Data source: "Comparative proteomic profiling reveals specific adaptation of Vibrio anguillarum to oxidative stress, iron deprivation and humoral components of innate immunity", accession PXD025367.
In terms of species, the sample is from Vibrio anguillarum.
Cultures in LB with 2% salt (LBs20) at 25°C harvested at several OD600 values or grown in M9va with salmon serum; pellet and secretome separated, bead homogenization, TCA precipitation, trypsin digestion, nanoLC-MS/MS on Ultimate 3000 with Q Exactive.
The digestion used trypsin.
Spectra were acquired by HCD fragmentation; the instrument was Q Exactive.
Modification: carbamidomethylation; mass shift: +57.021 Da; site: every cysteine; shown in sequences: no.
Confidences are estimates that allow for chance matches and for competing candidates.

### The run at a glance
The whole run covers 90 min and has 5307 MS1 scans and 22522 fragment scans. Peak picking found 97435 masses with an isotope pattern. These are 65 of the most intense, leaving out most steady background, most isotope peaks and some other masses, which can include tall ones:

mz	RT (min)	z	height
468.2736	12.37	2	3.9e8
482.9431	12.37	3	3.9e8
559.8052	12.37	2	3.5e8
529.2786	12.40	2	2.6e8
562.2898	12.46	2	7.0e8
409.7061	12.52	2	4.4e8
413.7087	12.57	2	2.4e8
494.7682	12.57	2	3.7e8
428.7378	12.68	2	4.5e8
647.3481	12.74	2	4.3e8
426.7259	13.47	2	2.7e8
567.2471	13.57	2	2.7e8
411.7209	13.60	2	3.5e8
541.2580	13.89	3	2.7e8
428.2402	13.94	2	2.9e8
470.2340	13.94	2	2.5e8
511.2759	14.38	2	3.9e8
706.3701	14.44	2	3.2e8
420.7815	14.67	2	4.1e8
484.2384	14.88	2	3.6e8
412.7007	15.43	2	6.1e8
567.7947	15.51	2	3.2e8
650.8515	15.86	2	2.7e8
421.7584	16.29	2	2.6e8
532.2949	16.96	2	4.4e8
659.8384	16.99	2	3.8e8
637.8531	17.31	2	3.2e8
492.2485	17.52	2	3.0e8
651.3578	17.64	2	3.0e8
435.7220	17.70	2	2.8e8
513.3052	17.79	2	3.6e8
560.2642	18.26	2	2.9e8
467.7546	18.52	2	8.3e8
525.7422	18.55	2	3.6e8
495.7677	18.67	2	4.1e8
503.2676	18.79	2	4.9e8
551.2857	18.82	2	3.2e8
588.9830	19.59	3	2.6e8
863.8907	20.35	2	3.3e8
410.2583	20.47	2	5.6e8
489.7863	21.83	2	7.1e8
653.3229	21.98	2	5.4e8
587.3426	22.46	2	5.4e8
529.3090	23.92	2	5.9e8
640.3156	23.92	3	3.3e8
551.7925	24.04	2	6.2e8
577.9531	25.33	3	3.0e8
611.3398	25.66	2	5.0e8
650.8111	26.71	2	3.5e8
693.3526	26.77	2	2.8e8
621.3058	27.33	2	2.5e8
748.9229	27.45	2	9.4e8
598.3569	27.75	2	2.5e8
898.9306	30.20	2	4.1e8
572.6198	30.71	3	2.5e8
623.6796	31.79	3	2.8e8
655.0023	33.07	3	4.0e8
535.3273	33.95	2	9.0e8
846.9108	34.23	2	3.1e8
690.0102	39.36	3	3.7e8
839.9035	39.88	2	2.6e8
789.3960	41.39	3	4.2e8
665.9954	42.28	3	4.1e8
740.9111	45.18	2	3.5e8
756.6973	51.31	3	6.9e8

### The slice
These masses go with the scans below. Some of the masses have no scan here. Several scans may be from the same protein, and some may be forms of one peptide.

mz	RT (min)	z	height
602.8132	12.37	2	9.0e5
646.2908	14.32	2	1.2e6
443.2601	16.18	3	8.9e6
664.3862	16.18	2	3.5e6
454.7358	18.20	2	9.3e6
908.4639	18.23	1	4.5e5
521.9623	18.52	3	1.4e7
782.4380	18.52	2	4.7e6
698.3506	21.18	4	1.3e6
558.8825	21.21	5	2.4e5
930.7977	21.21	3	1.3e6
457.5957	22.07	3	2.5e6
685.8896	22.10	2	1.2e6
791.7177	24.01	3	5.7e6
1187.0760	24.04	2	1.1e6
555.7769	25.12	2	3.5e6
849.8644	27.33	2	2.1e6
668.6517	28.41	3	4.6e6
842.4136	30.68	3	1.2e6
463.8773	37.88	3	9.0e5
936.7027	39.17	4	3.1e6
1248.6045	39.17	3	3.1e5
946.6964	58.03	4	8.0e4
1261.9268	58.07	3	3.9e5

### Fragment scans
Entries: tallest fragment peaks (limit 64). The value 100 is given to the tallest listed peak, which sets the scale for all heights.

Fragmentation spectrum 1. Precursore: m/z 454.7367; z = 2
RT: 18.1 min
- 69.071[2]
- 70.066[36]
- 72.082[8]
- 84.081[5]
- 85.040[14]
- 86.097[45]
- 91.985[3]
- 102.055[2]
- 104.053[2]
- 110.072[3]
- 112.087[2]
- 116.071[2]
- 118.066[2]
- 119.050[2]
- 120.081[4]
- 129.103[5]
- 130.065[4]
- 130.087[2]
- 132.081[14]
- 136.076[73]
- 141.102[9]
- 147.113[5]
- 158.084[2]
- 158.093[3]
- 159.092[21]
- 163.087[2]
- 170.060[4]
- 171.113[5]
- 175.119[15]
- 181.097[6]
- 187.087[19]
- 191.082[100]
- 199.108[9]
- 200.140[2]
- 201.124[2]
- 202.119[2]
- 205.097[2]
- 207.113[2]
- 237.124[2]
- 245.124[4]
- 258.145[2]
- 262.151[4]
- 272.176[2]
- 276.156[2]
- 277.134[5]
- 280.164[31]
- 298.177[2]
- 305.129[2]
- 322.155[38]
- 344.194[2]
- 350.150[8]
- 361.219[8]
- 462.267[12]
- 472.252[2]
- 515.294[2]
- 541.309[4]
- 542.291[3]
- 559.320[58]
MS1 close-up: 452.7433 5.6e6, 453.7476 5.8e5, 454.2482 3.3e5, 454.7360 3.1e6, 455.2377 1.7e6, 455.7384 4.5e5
Matched peaks: y1 +R 175.119 | y2 +S 262.151 | y3 +V 361.219 | y4 +T 462.267 | y5 +P 559.320 | y5^2 280.164 | b2 +YW 350.150 | y1-17 158.093 | y2-17 245.124 | y3-17 344.194 | y5-18 541.309 | y5-17 542.291 | a2 322.155 | PT-28 internal 171.113 | PT-18 internal 181.097 | PT internal 199.108 | TV internal 201.124 | PTV internal 298.177 | immonium P 70.066 | immonium V 72.082 | immonium R-17 112.087 | immonium Y 136.076 | immonium W 159.092
Leading candidate: YWPTVSR [90%]

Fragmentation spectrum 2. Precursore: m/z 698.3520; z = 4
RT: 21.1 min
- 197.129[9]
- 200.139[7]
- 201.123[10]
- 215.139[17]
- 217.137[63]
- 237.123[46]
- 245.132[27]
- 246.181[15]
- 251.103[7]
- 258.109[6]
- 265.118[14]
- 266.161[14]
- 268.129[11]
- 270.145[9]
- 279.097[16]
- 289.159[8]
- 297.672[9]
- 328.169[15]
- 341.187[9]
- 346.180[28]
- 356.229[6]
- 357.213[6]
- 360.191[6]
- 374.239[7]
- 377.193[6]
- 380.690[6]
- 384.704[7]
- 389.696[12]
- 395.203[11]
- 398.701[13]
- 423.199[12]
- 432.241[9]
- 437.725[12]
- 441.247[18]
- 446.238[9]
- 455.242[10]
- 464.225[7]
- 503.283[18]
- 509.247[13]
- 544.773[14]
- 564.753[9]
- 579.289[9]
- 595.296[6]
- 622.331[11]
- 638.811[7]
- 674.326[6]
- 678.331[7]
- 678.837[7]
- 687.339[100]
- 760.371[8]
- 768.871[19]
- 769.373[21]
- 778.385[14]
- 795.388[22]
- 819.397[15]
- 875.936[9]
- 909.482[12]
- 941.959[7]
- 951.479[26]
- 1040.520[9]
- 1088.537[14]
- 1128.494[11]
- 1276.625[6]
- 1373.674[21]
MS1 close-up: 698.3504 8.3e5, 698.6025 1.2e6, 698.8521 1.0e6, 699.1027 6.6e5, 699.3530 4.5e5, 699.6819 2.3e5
Matched peaks: y2 +VK 246.181 | y3 +Q 374.239 | y4 +E 503.283 | y6 +YE 795.388 | y8 +GV 951.479 | y9 +H 1088.537 | y9^2 544.773 | y10^2 +T 595.296 | y11 +S 1276.625 | y11^2 638.811 | y12 +P 1373.674 | y12^2 687.339 | y13^2 +Y 768.871 | y14^2 +T 819.397 | y15^2 +I 875.936 | b2 +HK 266.161 | b3 +E 395.203 | b4 +N 509.247 | b5 +L 622.331 | b6^3 +S 237.123 | b7^2 +S 398.701 | b8 +I 909.482 | b8^2 455.242 | b9 +M 1040.520 | y3-18 356.229 | y3-17 357.213 | y12-18^2 678.331 | b3-18 377.193 | b6-18^2 346.180 | b7-18 778.385 | b7-18^2 389.696 | b8-18^2 446.238 | IT-18 internal 197.129 | LS internal 201.123 | IT internal 215.139 | IM-28 internal 217.137 | IM internal 245.132 | EQ internal 258.109 | TY internal 265.118 | PSTH internal 423.199 | PSTHGV internal 579.289 | y12-18^2+i 678.837 | y13^2+i 769.373
Leading candidate: HKENLSSIMITYPSTHGVYEEQVK [99%]

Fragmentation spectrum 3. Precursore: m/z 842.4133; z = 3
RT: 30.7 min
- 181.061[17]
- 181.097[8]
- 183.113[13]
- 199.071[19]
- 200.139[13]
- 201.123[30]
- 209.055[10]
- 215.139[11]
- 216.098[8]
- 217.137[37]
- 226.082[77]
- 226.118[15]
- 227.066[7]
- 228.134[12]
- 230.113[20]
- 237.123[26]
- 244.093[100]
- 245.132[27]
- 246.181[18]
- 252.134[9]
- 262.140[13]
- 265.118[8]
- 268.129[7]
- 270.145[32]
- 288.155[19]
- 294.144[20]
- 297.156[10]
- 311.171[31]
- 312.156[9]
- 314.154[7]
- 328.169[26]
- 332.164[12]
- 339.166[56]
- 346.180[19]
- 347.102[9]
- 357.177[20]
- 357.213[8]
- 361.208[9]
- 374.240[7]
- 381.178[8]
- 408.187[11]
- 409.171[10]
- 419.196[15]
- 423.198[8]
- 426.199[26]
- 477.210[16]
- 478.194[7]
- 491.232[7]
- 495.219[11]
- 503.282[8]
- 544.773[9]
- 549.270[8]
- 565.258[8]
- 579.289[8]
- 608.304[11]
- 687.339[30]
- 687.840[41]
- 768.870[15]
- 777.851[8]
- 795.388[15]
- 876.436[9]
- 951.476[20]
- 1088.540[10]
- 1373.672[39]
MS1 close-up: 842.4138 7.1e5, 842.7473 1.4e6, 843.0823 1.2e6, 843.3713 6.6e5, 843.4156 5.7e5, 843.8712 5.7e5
Relative to scan 2, this peptide measures about 265.16 Da lighter. Recurring here: scan 2's y4, y6, y8, y9, y9^2, y12, y12^2 and y13^2. Moved by the same mass: scan 2's b4 to 244.093 (b2 here), b5 to 357.177 (b3 here).
Matched peaks: y2 +VK 246.181 | y3 +Q 374.240 | y4 +E 503.282 | y6 +YE 795.388 | y8 +GV 951.476 | y9 +H 1088.540 | y9^2 544.773 | y12 +PST 1373.672 | y12^2 687.339 | y13^2 +Y 768.870 | b2 +EN 244.093 | b3 +L 357.177 | y3-17 357.213 | b2-18 226.082 | b2-17 227.066 | b3-18 339.166 | b4-18 426.199 | a2 216.098 | LS-18 internal 183.113 | NL-28 internal 200.139 | LS internal 201.123 | IT internal 215.139 | IM-28 internal 217.137 | NL internal 228.134 | TY-28 internal 237.123 | IM internal 245.132 | TY internal 265.118 | LSS-18 internal 270.145 | LSS internal 288.155 | SIM-18 internal 314.154 | MIT-18 internal 328.169 | SIM internal 332.164 | MIT internal 346.180 | SSIM internal 419.196 | PSTH internal 423.198 | PSTHGV internal 579.289 | y12^2+i 687.840
Leading candidate: ENLSSIMITYPSTHGVYEEQVK [90%]

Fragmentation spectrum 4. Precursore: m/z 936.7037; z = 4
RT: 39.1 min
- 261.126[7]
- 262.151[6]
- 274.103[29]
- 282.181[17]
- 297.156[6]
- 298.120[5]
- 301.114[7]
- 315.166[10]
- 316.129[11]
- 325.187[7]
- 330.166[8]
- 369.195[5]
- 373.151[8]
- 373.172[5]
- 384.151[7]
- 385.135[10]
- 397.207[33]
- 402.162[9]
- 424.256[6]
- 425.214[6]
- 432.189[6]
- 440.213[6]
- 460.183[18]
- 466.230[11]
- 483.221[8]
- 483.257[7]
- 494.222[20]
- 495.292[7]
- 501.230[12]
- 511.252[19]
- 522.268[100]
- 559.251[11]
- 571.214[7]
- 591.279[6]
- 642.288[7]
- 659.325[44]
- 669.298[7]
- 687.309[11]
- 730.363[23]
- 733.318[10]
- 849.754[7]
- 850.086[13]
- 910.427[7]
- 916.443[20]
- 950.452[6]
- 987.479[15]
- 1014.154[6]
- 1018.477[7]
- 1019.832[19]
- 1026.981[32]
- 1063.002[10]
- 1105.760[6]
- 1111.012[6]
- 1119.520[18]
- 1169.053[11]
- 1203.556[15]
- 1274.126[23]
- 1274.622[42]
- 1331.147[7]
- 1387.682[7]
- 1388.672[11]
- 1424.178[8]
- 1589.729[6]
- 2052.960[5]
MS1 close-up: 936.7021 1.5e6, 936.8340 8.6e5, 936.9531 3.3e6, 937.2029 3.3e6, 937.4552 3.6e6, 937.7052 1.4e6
Matched peaks: y2 +SR 262.151 | y3 +Y 425.214 | y4 +P 522.268 | y5 +H 659.325 | y5^2 330.166 | y6 +A 730.363 | y7 +W 916.443 | y8 +A 987.479 | y10 +SE 1203.556 | y12 +LA 1387.682 | y14 +SD 1589.729 | y18 2052.960 | y18^2 1026.981 | y20^2 +NA 1119.520 | y21^2 +V 1169.053 | y23^2 +PL 1274.126 | y23^3 849.754 | y24^2 +N 1331.147 | y26^2 +AD 1424.178 | y28^3 +PL 1019.832 | b3 +VQS 315.166 | b5 +GE 501.230 | b6 +W 687.309 | y20-17^2 1111.012 | b3-18 297.156 | b5-18 483.221 | b6-18 669.298 | SGE internal 274.103 | PLA internal 282.181 | EW-18 internal 298.120 | ADN internal 301.114 | EW internal 316.129 | NPL internal 325.187 | GEW internal 373.151 | PLAD internal 397.207 | QSGE internal 402.162 | NPLV internal 424.256 | DNPL internal 440.213 | SGEW internal 460.183 | PLVNA internal 495.292 | PLADN internal 511.252 | y23^3+i 850.086 | y23^2+i 1274.622
Leading candidate: VQSGEWPLADNPLVNAPHTQSDLASEAWAHPYSR [99%]

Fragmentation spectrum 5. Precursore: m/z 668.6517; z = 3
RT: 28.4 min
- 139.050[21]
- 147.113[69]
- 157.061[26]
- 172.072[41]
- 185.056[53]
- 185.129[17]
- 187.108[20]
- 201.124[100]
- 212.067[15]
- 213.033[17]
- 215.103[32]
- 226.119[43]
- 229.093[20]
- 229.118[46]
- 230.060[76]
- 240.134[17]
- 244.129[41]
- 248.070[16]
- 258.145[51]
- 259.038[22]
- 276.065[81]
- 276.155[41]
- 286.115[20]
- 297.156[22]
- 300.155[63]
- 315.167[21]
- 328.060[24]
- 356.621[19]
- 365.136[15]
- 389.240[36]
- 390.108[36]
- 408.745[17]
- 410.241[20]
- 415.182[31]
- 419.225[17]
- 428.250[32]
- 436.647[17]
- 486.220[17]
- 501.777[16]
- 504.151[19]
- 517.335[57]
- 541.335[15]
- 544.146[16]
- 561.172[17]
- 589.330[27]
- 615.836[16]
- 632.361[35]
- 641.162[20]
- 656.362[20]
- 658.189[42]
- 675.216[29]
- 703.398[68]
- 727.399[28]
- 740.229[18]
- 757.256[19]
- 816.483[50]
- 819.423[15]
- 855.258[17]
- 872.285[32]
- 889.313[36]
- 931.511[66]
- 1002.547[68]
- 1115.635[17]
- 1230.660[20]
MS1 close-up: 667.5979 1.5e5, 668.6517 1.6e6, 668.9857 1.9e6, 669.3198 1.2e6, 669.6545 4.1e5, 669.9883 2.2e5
Matched peaks: y1 +K 147.113 | y2 +E 276.155 | y3 +I 389.240 | y4 +K 517.335 | y5 +D 632.361 | y6 +A 703.398 | y7 +L 816.483 | y7^2 408.745 | y8 +D 931.511 | y9 +A 1002.547 | y9^2 501.777 | y10 +I 1115.635 | y11 +D 1230.660 | y11^2 615.836 | b2 +CD 276.065 | b3 +N 390.108 | b4 +N 504.151 | b5 +G 561.172 | b6 +N 675.216 | b8 +VD 889.313 | y2-18 258.145 | y12-18^2 656.362 | b5-17 544.146 | b6-17 658.189 | b7-17 757.256 | b8-17 872.285 | a2 248.070 | NG internal 172.072 | IA internal 185.129 | VD-28 internal 187.108 | DI-28 internal 201.124 | VD internal 215.103 | NN internal 229.093 | DI internal 229.118 | DK internal 244.129 | NNG internal 286.115 | DIA internal 300.155 | ADK internal 315.167 | DIAD internal 415.182 | LADK internal 428.250
Leading candidate: CDNNGNVDIADLADKIEK [99%]

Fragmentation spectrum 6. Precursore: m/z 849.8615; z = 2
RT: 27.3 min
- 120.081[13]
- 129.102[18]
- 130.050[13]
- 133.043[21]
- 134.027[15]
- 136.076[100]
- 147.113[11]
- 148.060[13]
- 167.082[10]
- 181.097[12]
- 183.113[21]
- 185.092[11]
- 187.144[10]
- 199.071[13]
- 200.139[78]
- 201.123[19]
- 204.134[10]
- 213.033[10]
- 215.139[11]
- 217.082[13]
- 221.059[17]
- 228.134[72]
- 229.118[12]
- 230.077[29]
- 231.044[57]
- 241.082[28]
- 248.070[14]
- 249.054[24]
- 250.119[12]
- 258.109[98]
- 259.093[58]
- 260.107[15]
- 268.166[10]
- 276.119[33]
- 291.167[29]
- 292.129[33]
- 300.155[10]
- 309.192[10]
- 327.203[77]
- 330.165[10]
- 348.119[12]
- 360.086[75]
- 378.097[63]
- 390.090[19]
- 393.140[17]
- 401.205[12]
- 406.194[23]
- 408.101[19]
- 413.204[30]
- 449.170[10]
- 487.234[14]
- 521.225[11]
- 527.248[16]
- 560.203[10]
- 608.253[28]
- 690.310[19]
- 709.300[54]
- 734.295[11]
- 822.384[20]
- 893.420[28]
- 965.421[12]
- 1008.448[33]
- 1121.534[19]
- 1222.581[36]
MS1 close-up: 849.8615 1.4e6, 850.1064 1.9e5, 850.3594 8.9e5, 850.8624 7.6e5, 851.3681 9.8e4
Matched peaks: y1 +E 148.060 | y2 +Q 276.119 | y8 965.421 | b2 +NL 228.134 | b3 +V 327.203 | b4 +C 487.234 | b6 +SC 734.295 | y1-18 130.050 | y2-18 258.109 | y2-17 259.093 | b3-18 309.192 | a2 200.139 | CSC-18 internal 390.090 | DNY internal 393.140 | CSC internal 408.101 | PSID internal 413.204 | PSIDN internal 527.248 | PSIDNY internal 690.310 | immonium C(cam) 133.043 | immonium Y 136.076
Leading candidate: NLVCSCPSIDNYQE [90%]

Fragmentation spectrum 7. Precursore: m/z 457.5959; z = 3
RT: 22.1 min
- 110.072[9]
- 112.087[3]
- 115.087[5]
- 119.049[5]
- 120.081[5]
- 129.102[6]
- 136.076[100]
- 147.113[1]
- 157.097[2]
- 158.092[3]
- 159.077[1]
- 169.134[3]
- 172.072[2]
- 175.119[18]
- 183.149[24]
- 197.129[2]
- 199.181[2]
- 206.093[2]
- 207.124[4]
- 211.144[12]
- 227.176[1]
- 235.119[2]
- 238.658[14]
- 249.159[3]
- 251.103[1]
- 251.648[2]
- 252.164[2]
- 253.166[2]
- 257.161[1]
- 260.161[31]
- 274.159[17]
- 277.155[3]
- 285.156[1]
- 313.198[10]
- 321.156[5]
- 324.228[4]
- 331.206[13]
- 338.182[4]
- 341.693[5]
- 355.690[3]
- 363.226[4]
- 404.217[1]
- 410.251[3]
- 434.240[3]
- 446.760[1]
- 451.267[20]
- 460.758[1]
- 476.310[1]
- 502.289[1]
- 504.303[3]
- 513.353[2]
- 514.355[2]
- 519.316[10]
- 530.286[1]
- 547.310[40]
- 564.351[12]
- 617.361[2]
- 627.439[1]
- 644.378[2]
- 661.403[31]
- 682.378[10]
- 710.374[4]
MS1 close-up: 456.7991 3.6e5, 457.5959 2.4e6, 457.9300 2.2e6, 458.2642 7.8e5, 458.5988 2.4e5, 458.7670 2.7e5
Matched peaks: y1 +R 175.119 | y2 +Y 338.182 | y3 +L 451.267 | y4 +I 564.351 | y5 +P 661.403 | y5^2 331.206 | b1 +[+43.0058]-L 157.097 | b2 +R 313.198 | b3 +P 410.251 | b4 +H 547.310 | b4^2 274.159 | b5 +Y 710.374 | b5^2 355.690 | b6^2 +P 404.217 | b7^2 +I 460.758 | y1-17 158.092 | y2-17 321.156 | y3-17 434.240 | y5-17 644.378 | b4-17 530.286 | a1 129.102 | a4 519.316 | a5 682.378 | PI-28 internal 183.149 | IL-28 internal 199.181 | PH-28 internal 207.124 | PI internal 211.144 | IL internal 227.176 | PH internal 235.119 | LY-28 internal 249.159 | LY internal 277.155 | PIL internal 324.228 | immonium H 110.072 | immonium R-17 112.087 | immonium Y 136.076
Leading candidate: [+43.0058]-LRPHYPILYR [90%]

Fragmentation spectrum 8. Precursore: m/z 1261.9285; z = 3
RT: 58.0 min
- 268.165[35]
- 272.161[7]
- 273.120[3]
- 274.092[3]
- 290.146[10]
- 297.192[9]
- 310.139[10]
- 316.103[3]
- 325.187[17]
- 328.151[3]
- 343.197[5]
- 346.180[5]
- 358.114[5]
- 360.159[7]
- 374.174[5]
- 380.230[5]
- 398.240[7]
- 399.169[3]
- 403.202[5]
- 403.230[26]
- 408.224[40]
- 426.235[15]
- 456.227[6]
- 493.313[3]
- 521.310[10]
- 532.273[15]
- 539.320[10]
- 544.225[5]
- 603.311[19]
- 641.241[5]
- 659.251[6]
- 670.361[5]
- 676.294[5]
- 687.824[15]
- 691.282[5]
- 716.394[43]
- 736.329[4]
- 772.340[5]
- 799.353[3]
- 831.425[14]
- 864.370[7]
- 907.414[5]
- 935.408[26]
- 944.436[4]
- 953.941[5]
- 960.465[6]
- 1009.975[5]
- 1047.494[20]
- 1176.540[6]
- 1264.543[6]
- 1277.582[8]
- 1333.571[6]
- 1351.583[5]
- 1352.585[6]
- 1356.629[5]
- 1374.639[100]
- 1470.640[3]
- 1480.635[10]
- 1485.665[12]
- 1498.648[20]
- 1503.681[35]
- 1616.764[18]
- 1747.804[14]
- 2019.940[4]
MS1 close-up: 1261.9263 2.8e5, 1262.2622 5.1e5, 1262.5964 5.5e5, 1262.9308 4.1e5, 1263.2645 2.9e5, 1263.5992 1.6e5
Matched peaks: y2 +DR 290.146 | y3 +L 403.230 | y4 +E 532.273 | y5 +A 603.311 | y6 +L 716.394 | y7 +D 831.425 | y8 +E 960.465 | y9 +S 1047.494 | y10 +E 1176.540 | y11 +T 1277.582 | y12 +P 1374.639 | y12^2 687.824 | y13 +E 1503.681 | y14 +I 1616.764 | y15 +M 1747.804 | y18^2 +GTL 1009.975 | b3 +LMD 360.159 | b7 864.370 | b8 +A 935.408 | b11 +PTM 1264.543 | b12 +S 1351.583 | b12^2 676.294 | b13 +F 1498.648 | y2-17 273.120 | y12-18 1356.629 | y13-18 1485.665 | b12-18 1333.571 | b13-18 1480.635 | a8 907.414 | PVA internal 268.165 | GTL internal 272.161 | EPT-18 internal 310.139 | PVAG internal 325.187 | EPT internal 328.151 | AGTL internal 343.197 | TLM internal 346.180 | MIE internal 374.174 | GTLM internal 403.202 | PVAGT internal 426.235 | PVAGTL internal 539.320 | PTESE internal 544.225 | PTESED internal 659.251 | b12+i 1352.585
Leading candidate: LMDYGFHAPTMSFPVAGTLMIEPTESEDLAELDR [99%]

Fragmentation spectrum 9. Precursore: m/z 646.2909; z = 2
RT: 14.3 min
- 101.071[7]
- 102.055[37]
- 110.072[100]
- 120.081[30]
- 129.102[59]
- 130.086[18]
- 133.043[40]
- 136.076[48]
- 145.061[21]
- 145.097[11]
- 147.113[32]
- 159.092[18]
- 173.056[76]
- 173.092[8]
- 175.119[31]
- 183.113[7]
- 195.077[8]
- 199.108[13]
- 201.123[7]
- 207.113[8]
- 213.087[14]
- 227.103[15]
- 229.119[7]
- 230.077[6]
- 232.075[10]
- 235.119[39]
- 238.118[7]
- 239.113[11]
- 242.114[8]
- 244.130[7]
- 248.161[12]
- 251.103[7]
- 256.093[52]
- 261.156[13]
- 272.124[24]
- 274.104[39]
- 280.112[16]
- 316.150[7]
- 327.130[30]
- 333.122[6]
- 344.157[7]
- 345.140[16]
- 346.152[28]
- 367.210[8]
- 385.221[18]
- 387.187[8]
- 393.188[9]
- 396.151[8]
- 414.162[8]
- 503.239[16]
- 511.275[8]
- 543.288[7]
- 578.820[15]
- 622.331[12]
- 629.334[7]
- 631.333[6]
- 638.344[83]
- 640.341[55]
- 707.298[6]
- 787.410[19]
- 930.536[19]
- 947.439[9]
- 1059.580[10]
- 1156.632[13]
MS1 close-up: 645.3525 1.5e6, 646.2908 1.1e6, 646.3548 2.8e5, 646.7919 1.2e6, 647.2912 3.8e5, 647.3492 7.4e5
Matched peaks: y1 +K 147.113 | y2 +T 248.161 | y3 +H 385.221 | y5 +SA 543.288 | y6 +P 640.341 | y7 +F 787.410 | y8 +C 947.439 | b1 +[+43.0058]-E 173.056 | b2 +T 274.104 | b3 +A 345.140 | y1-18 129.102 | y1-17 130.086 | y3-18 367.210 | y6-18 622.331 | b2-18 256.093 | b3-18 327.130 | a1 145.061 | TA-28 internal 145.097 | TA internal 173.092 | AC internal 232.075 | HT internal 239.113 | TAC internal 333.122 | PSAH internal 393.188 | immonium E 102.055 | immonium H 110.072 | immonium F 120.081 | immonium C(cam) 133.043
Leading candidate: [+43.0058]-ETACFPSAHTK [90%]

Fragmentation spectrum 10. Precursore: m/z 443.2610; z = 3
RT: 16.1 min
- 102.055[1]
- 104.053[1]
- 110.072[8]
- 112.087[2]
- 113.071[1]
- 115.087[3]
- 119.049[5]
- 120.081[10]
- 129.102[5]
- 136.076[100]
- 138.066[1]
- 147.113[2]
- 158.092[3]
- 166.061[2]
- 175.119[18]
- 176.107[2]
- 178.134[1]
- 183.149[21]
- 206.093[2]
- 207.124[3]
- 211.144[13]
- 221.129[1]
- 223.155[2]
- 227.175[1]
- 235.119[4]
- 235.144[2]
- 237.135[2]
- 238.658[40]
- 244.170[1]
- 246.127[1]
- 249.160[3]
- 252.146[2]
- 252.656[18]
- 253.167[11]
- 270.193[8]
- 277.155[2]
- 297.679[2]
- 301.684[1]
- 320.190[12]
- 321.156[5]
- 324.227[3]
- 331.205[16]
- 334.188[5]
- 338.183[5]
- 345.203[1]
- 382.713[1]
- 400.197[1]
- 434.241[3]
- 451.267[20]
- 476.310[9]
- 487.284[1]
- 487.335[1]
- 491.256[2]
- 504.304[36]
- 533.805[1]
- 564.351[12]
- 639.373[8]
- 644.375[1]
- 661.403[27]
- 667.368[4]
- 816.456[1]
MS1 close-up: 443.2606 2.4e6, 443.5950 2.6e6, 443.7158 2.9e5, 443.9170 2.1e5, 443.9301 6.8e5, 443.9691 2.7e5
Relative to scan 7, the neutral mass is about 43.00 Da lighter. Recurring here: that scan's y1, y2, y3, y4, y5 and y5^2. Shifted by that mass, divided by the ion's charge: that scan's b2 to 270.193, b4 to 504.304, b4^2 to 252.656, b5 to 667.368, b5^2 to 334.188.
Matched peaks: y1 +R 175.119 | y2 +Y 338.183 | y3 +L 451.267 | y4 +I 564.351 | y5 +P 661.403 | y5^2 331.205 | b2 +LR 270.193 | b4 +PH 504.304 | b4^2 252.656 | b5 +Y 667.368 | b5^2 334.188 | b6^2 +P 382.713 | y1-17 158.092 | y2-17 321.156 | y3-17 434.241 | y5-17 644.375 | b2-17 253.167 | a4 476.310 | a5 639.373 | PI-28 internal 183.149 | PH-28 internal 207.124 | PI internal 211.144 | IL internal 227.175 | PH internal 235.119 | LY-28 internal 249.160 | LY internal 277.155 | PIL internal 324.227 | immonium H 110.072 | immonium R-17 112.087 | immonium Y 136.076
Leading candidate: LRPHYPILYR [99%]

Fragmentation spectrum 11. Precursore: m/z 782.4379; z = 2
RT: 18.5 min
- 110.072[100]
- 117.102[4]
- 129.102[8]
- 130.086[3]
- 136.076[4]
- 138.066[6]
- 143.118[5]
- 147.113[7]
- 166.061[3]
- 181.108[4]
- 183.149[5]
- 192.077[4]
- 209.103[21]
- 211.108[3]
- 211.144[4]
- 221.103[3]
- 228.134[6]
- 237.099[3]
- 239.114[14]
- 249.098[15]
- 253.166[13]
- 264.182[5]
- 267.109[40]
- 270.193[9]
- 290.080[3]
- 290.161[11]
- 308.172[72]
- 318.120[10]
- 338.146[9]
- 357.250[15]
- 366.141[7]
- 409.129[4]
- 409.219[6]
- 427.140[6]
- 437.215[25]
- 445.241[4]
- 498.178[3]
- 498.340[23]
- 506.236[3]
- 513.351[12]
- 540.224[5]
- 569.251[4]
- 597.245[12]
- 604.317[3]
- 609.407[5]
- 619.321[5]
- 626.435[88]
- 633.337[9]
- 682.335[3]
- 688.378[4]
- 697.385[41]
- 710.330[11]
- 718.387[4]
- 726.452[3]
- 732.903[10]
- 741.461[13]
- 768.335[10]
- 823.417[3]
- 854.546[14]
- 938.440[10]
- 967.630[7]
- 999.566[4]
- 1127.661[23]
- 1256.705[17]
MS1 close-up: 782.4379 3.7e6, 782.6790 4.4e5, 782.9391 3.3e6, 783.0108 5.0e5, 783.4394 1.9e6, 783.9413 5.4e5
Matched peaks: y1 +K 147.113 | y3 +PL 357.250 | y4 +R 513.351 | y5 +I 626.435 | y6 +D 741.461 | y7 +I 854.546 | y8 +I 967.630 | y9 +C 1127.661 | y10 +E 1256.705 | y11^2 +H 697.385 | y12^2 +A 732.903 | b3 +VAH 308.172 | b4 +E 437.215 | b5 +C 597.245 | b6 +I 710.330 | b7 +I 823.417 | b8 +D 938.440 | b10^2 +IR 604.317 | y1-18 129.102 | y1-17 130.086 | y5-17 609.407 | y11-18^2 688.378 | b3-18 290.161 | a2 143.118 | a4 409.219 | a5 569.251 | a6 682.335 | AH-28 internal 181.108 | PL-28 internal 183.149 | AH internal 209.103 | PL internal 211.144 | HE-28 internal 239.114 | HE-18 internal 249.098 | HE internal 267.109 | IR internal 270.193 | EC internal 290.080 | AHE internal 338.146 | HEC-18 internal 409.129 | HEC internal 427.140 | AHEC internal 498.178 | HECI internal 540.224 | immonium H 110.072
Leading candidate: VAHECIIDIRPLK [99%]

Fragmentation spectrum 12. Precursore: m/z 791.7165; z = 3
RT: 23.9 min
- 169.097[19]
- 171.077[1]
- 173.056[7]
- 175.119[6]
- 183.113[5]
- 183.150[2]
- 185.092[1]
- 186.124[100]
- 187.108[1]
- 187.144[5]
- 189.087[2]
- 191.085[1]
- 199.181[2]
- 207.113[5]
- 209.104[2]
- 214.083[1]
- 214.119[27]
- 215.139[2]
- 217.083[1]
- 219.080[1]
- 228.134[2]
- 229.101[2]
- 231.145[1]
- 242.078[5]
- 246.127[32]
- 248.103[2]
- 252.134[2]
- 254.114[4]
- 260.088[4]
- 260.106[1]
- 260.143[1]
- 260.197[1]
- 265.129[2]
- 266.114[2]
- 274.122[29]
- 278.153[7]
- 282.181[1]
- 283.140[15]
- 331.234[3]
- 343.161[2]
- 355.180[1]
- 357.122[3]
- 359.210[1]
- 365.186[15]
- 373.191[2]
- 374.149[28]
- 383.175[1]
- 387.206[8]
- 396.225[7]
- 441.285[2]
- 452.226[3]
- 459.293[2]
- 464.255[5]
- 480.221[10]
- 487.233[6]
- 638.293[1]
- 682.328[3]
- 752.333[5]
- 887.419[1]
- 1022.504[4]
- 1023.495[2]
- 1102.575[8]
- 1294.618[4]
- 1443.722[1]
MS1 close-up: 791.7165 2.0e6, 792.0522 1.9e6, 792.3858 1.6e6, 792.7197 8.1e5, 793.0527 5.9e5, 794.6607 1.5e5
Matched peaks: y2 +MK 278.153 | y3 +S 365.186 | y4 +V 464.255 | y6 +SM 682.328 | y10 1022.504 | y13 +GTN 1294.618 | y18^2 887.419 | b2 +NV 214.119 | b3 +C 374.149 | b4 +L 487.233 | y2-18 260.143 | b3-17 357.122 | a2 186.124 | PA internal 169.097 | PS internal 185.092 | VS internal 187.108 | SM-28 internal 191.085 | AH internal 209.104 | SM internal 219.080 | CL-28 internal 246.127 | VC internal 260.106 | CL internal 274.122 | NPA internal 283.140 | PSSA internal 343.161 | VCL internal 373.191 | CLI internal 387.206 | PSSAH internal 480.221
Leading candidate: NVCLIPSSAHGTNPATASMVSMK [90%]

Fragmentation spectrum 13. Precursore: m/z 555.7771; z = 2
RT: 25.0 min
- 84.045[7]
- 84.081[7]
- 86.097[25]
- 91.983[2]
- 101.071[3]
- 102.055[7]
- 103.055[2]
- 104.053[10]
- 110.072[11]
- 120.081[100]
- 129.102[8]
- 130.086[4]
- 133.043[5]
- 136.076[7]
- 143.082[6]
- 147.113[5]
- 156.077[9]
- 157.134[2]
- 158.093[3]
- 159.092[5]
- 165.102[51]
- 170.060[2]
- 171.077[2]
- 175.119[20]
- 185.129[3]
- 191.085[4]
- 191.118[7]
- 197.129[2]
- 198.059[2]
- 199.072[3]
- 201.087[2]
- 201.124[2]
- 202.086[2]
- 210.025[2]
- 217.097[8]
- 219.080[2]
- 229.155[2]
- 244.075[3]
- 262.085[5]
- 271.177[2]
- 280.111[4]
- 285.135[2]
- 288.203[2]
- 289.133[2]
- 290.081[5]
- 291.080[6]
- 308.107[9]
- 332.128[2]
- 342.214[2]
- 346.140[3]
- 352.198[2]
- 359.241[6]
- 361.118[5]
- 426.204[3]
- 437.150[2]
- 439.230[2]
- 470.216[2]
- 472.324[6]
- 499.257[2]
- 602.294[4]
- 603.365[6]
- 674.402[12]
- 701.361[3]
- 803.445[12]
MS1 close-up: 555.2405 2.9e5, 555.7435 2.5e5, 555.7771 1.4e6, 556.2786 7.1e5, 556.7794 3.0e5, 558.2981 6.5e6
Matched peaks: y1 +R 175.119 | y2 +I 288.203 | y3 +A 359.241 | y4 +I 472.324 | y5 +M 603.365 | y6 +A 674.402 | y7 +E 803.445 | b2 +FC 308.107 | b3 +E 437.150 | y1-17 158.093 | y2-17 271.177 | y3-17 342.214 | a2 280.111 | IA-28 internal 157.134 | IA internal 185.129 | EA internal 201.087 | CE-28 internal 262.085 | CE internal 290.081 | EAM internal 332.128 | CEA internal 361.118 | immonium E-18 84.045 | immonium L/I 86.097 | immonium E 102.055 | immonium M 104.053 | immonium F 120.081 | immonium C(cam) 133.043
Leading candidate: FCEAMIAIR [99%]

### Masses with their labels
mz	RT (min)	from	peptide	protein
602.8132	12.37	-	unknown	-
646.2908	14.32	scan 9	[+43.0058]-ETACFPSAHTK	gcvP
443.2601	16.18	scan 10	LRPHYPILYR	gcvP
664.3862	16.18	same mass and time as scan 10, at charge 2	LRPHYPILYR	gcvP
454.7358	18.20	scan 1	YWPTVSR	gcvP
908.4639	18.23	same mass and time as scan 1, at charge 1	YWPTVSR	gcvP
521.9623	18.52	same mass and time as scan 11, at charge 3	VAHECIIDIRPLK	gcvP
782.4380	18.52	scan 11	VAHECIIDIRPLK	gcvP
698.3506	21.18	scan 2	HKENLSSIMITYPSTHGVYEEQVK	gcvP
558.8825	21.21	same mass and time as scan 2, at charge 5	HKENLSSIMITYPSTHGVYEEQVK	gcvP
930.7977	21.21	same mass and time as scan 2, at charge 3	HKENLSSIMITYPSTHGVYEEQVK	gcvP
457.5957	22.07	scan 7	[+43.0058]-LRPHYPILYR	gcvP
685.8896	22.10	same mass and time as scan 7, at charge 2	[+43.0058]-LRPHYPILYR	gcvP
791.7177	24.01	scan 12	NVCLIPSSAHGTNPATASMVSMK	gcvP
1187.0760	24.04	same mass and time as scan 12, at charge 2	NVCLIPSSAHGTNPATASMVSMK	gcvP
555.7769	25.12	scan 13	FCEAMIAIR	gcvP
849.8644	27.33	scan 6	NLVCSCPSIDNYQE	gcvP
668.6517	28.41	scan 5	CDNNGNVDIADLADKIEK	gcvP
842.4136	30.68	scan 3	ENLSSIMITYPSTHGVYEEQVK	gcvP
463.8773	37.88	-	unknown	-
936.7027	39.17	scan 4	VQSGEWPLADNPLVNAPHTQSDLASEAWAHPYSR	gcvP
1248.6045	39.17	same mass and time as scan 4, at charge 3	VQSGEWPLADNPLVNAPHTQSDLASEAWAHPYSR	gcvP
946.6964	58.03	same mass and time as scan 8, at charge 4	LMDYGFHAPTMSFPVAGTLMIEPTESEDLAELDR	gcvP
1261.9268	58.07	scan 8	LMDYGFHAPTMSFPVAGTLMIEPTESEDLAELDR	gcvP

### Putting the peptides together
- Scans 1, 2, 3, 4, 5, 6, 7, 8, 9, 10, 11, 12 and 13: 12 peptides of Glycine dehydrogenase (decarboxylating) (gcvP, A0AAW4AYF6). These scans cover residues 597-619, 625-666, 794-803, 809-821, 835-877, 883-927, 931-937 and 946-959 of its 959 residues.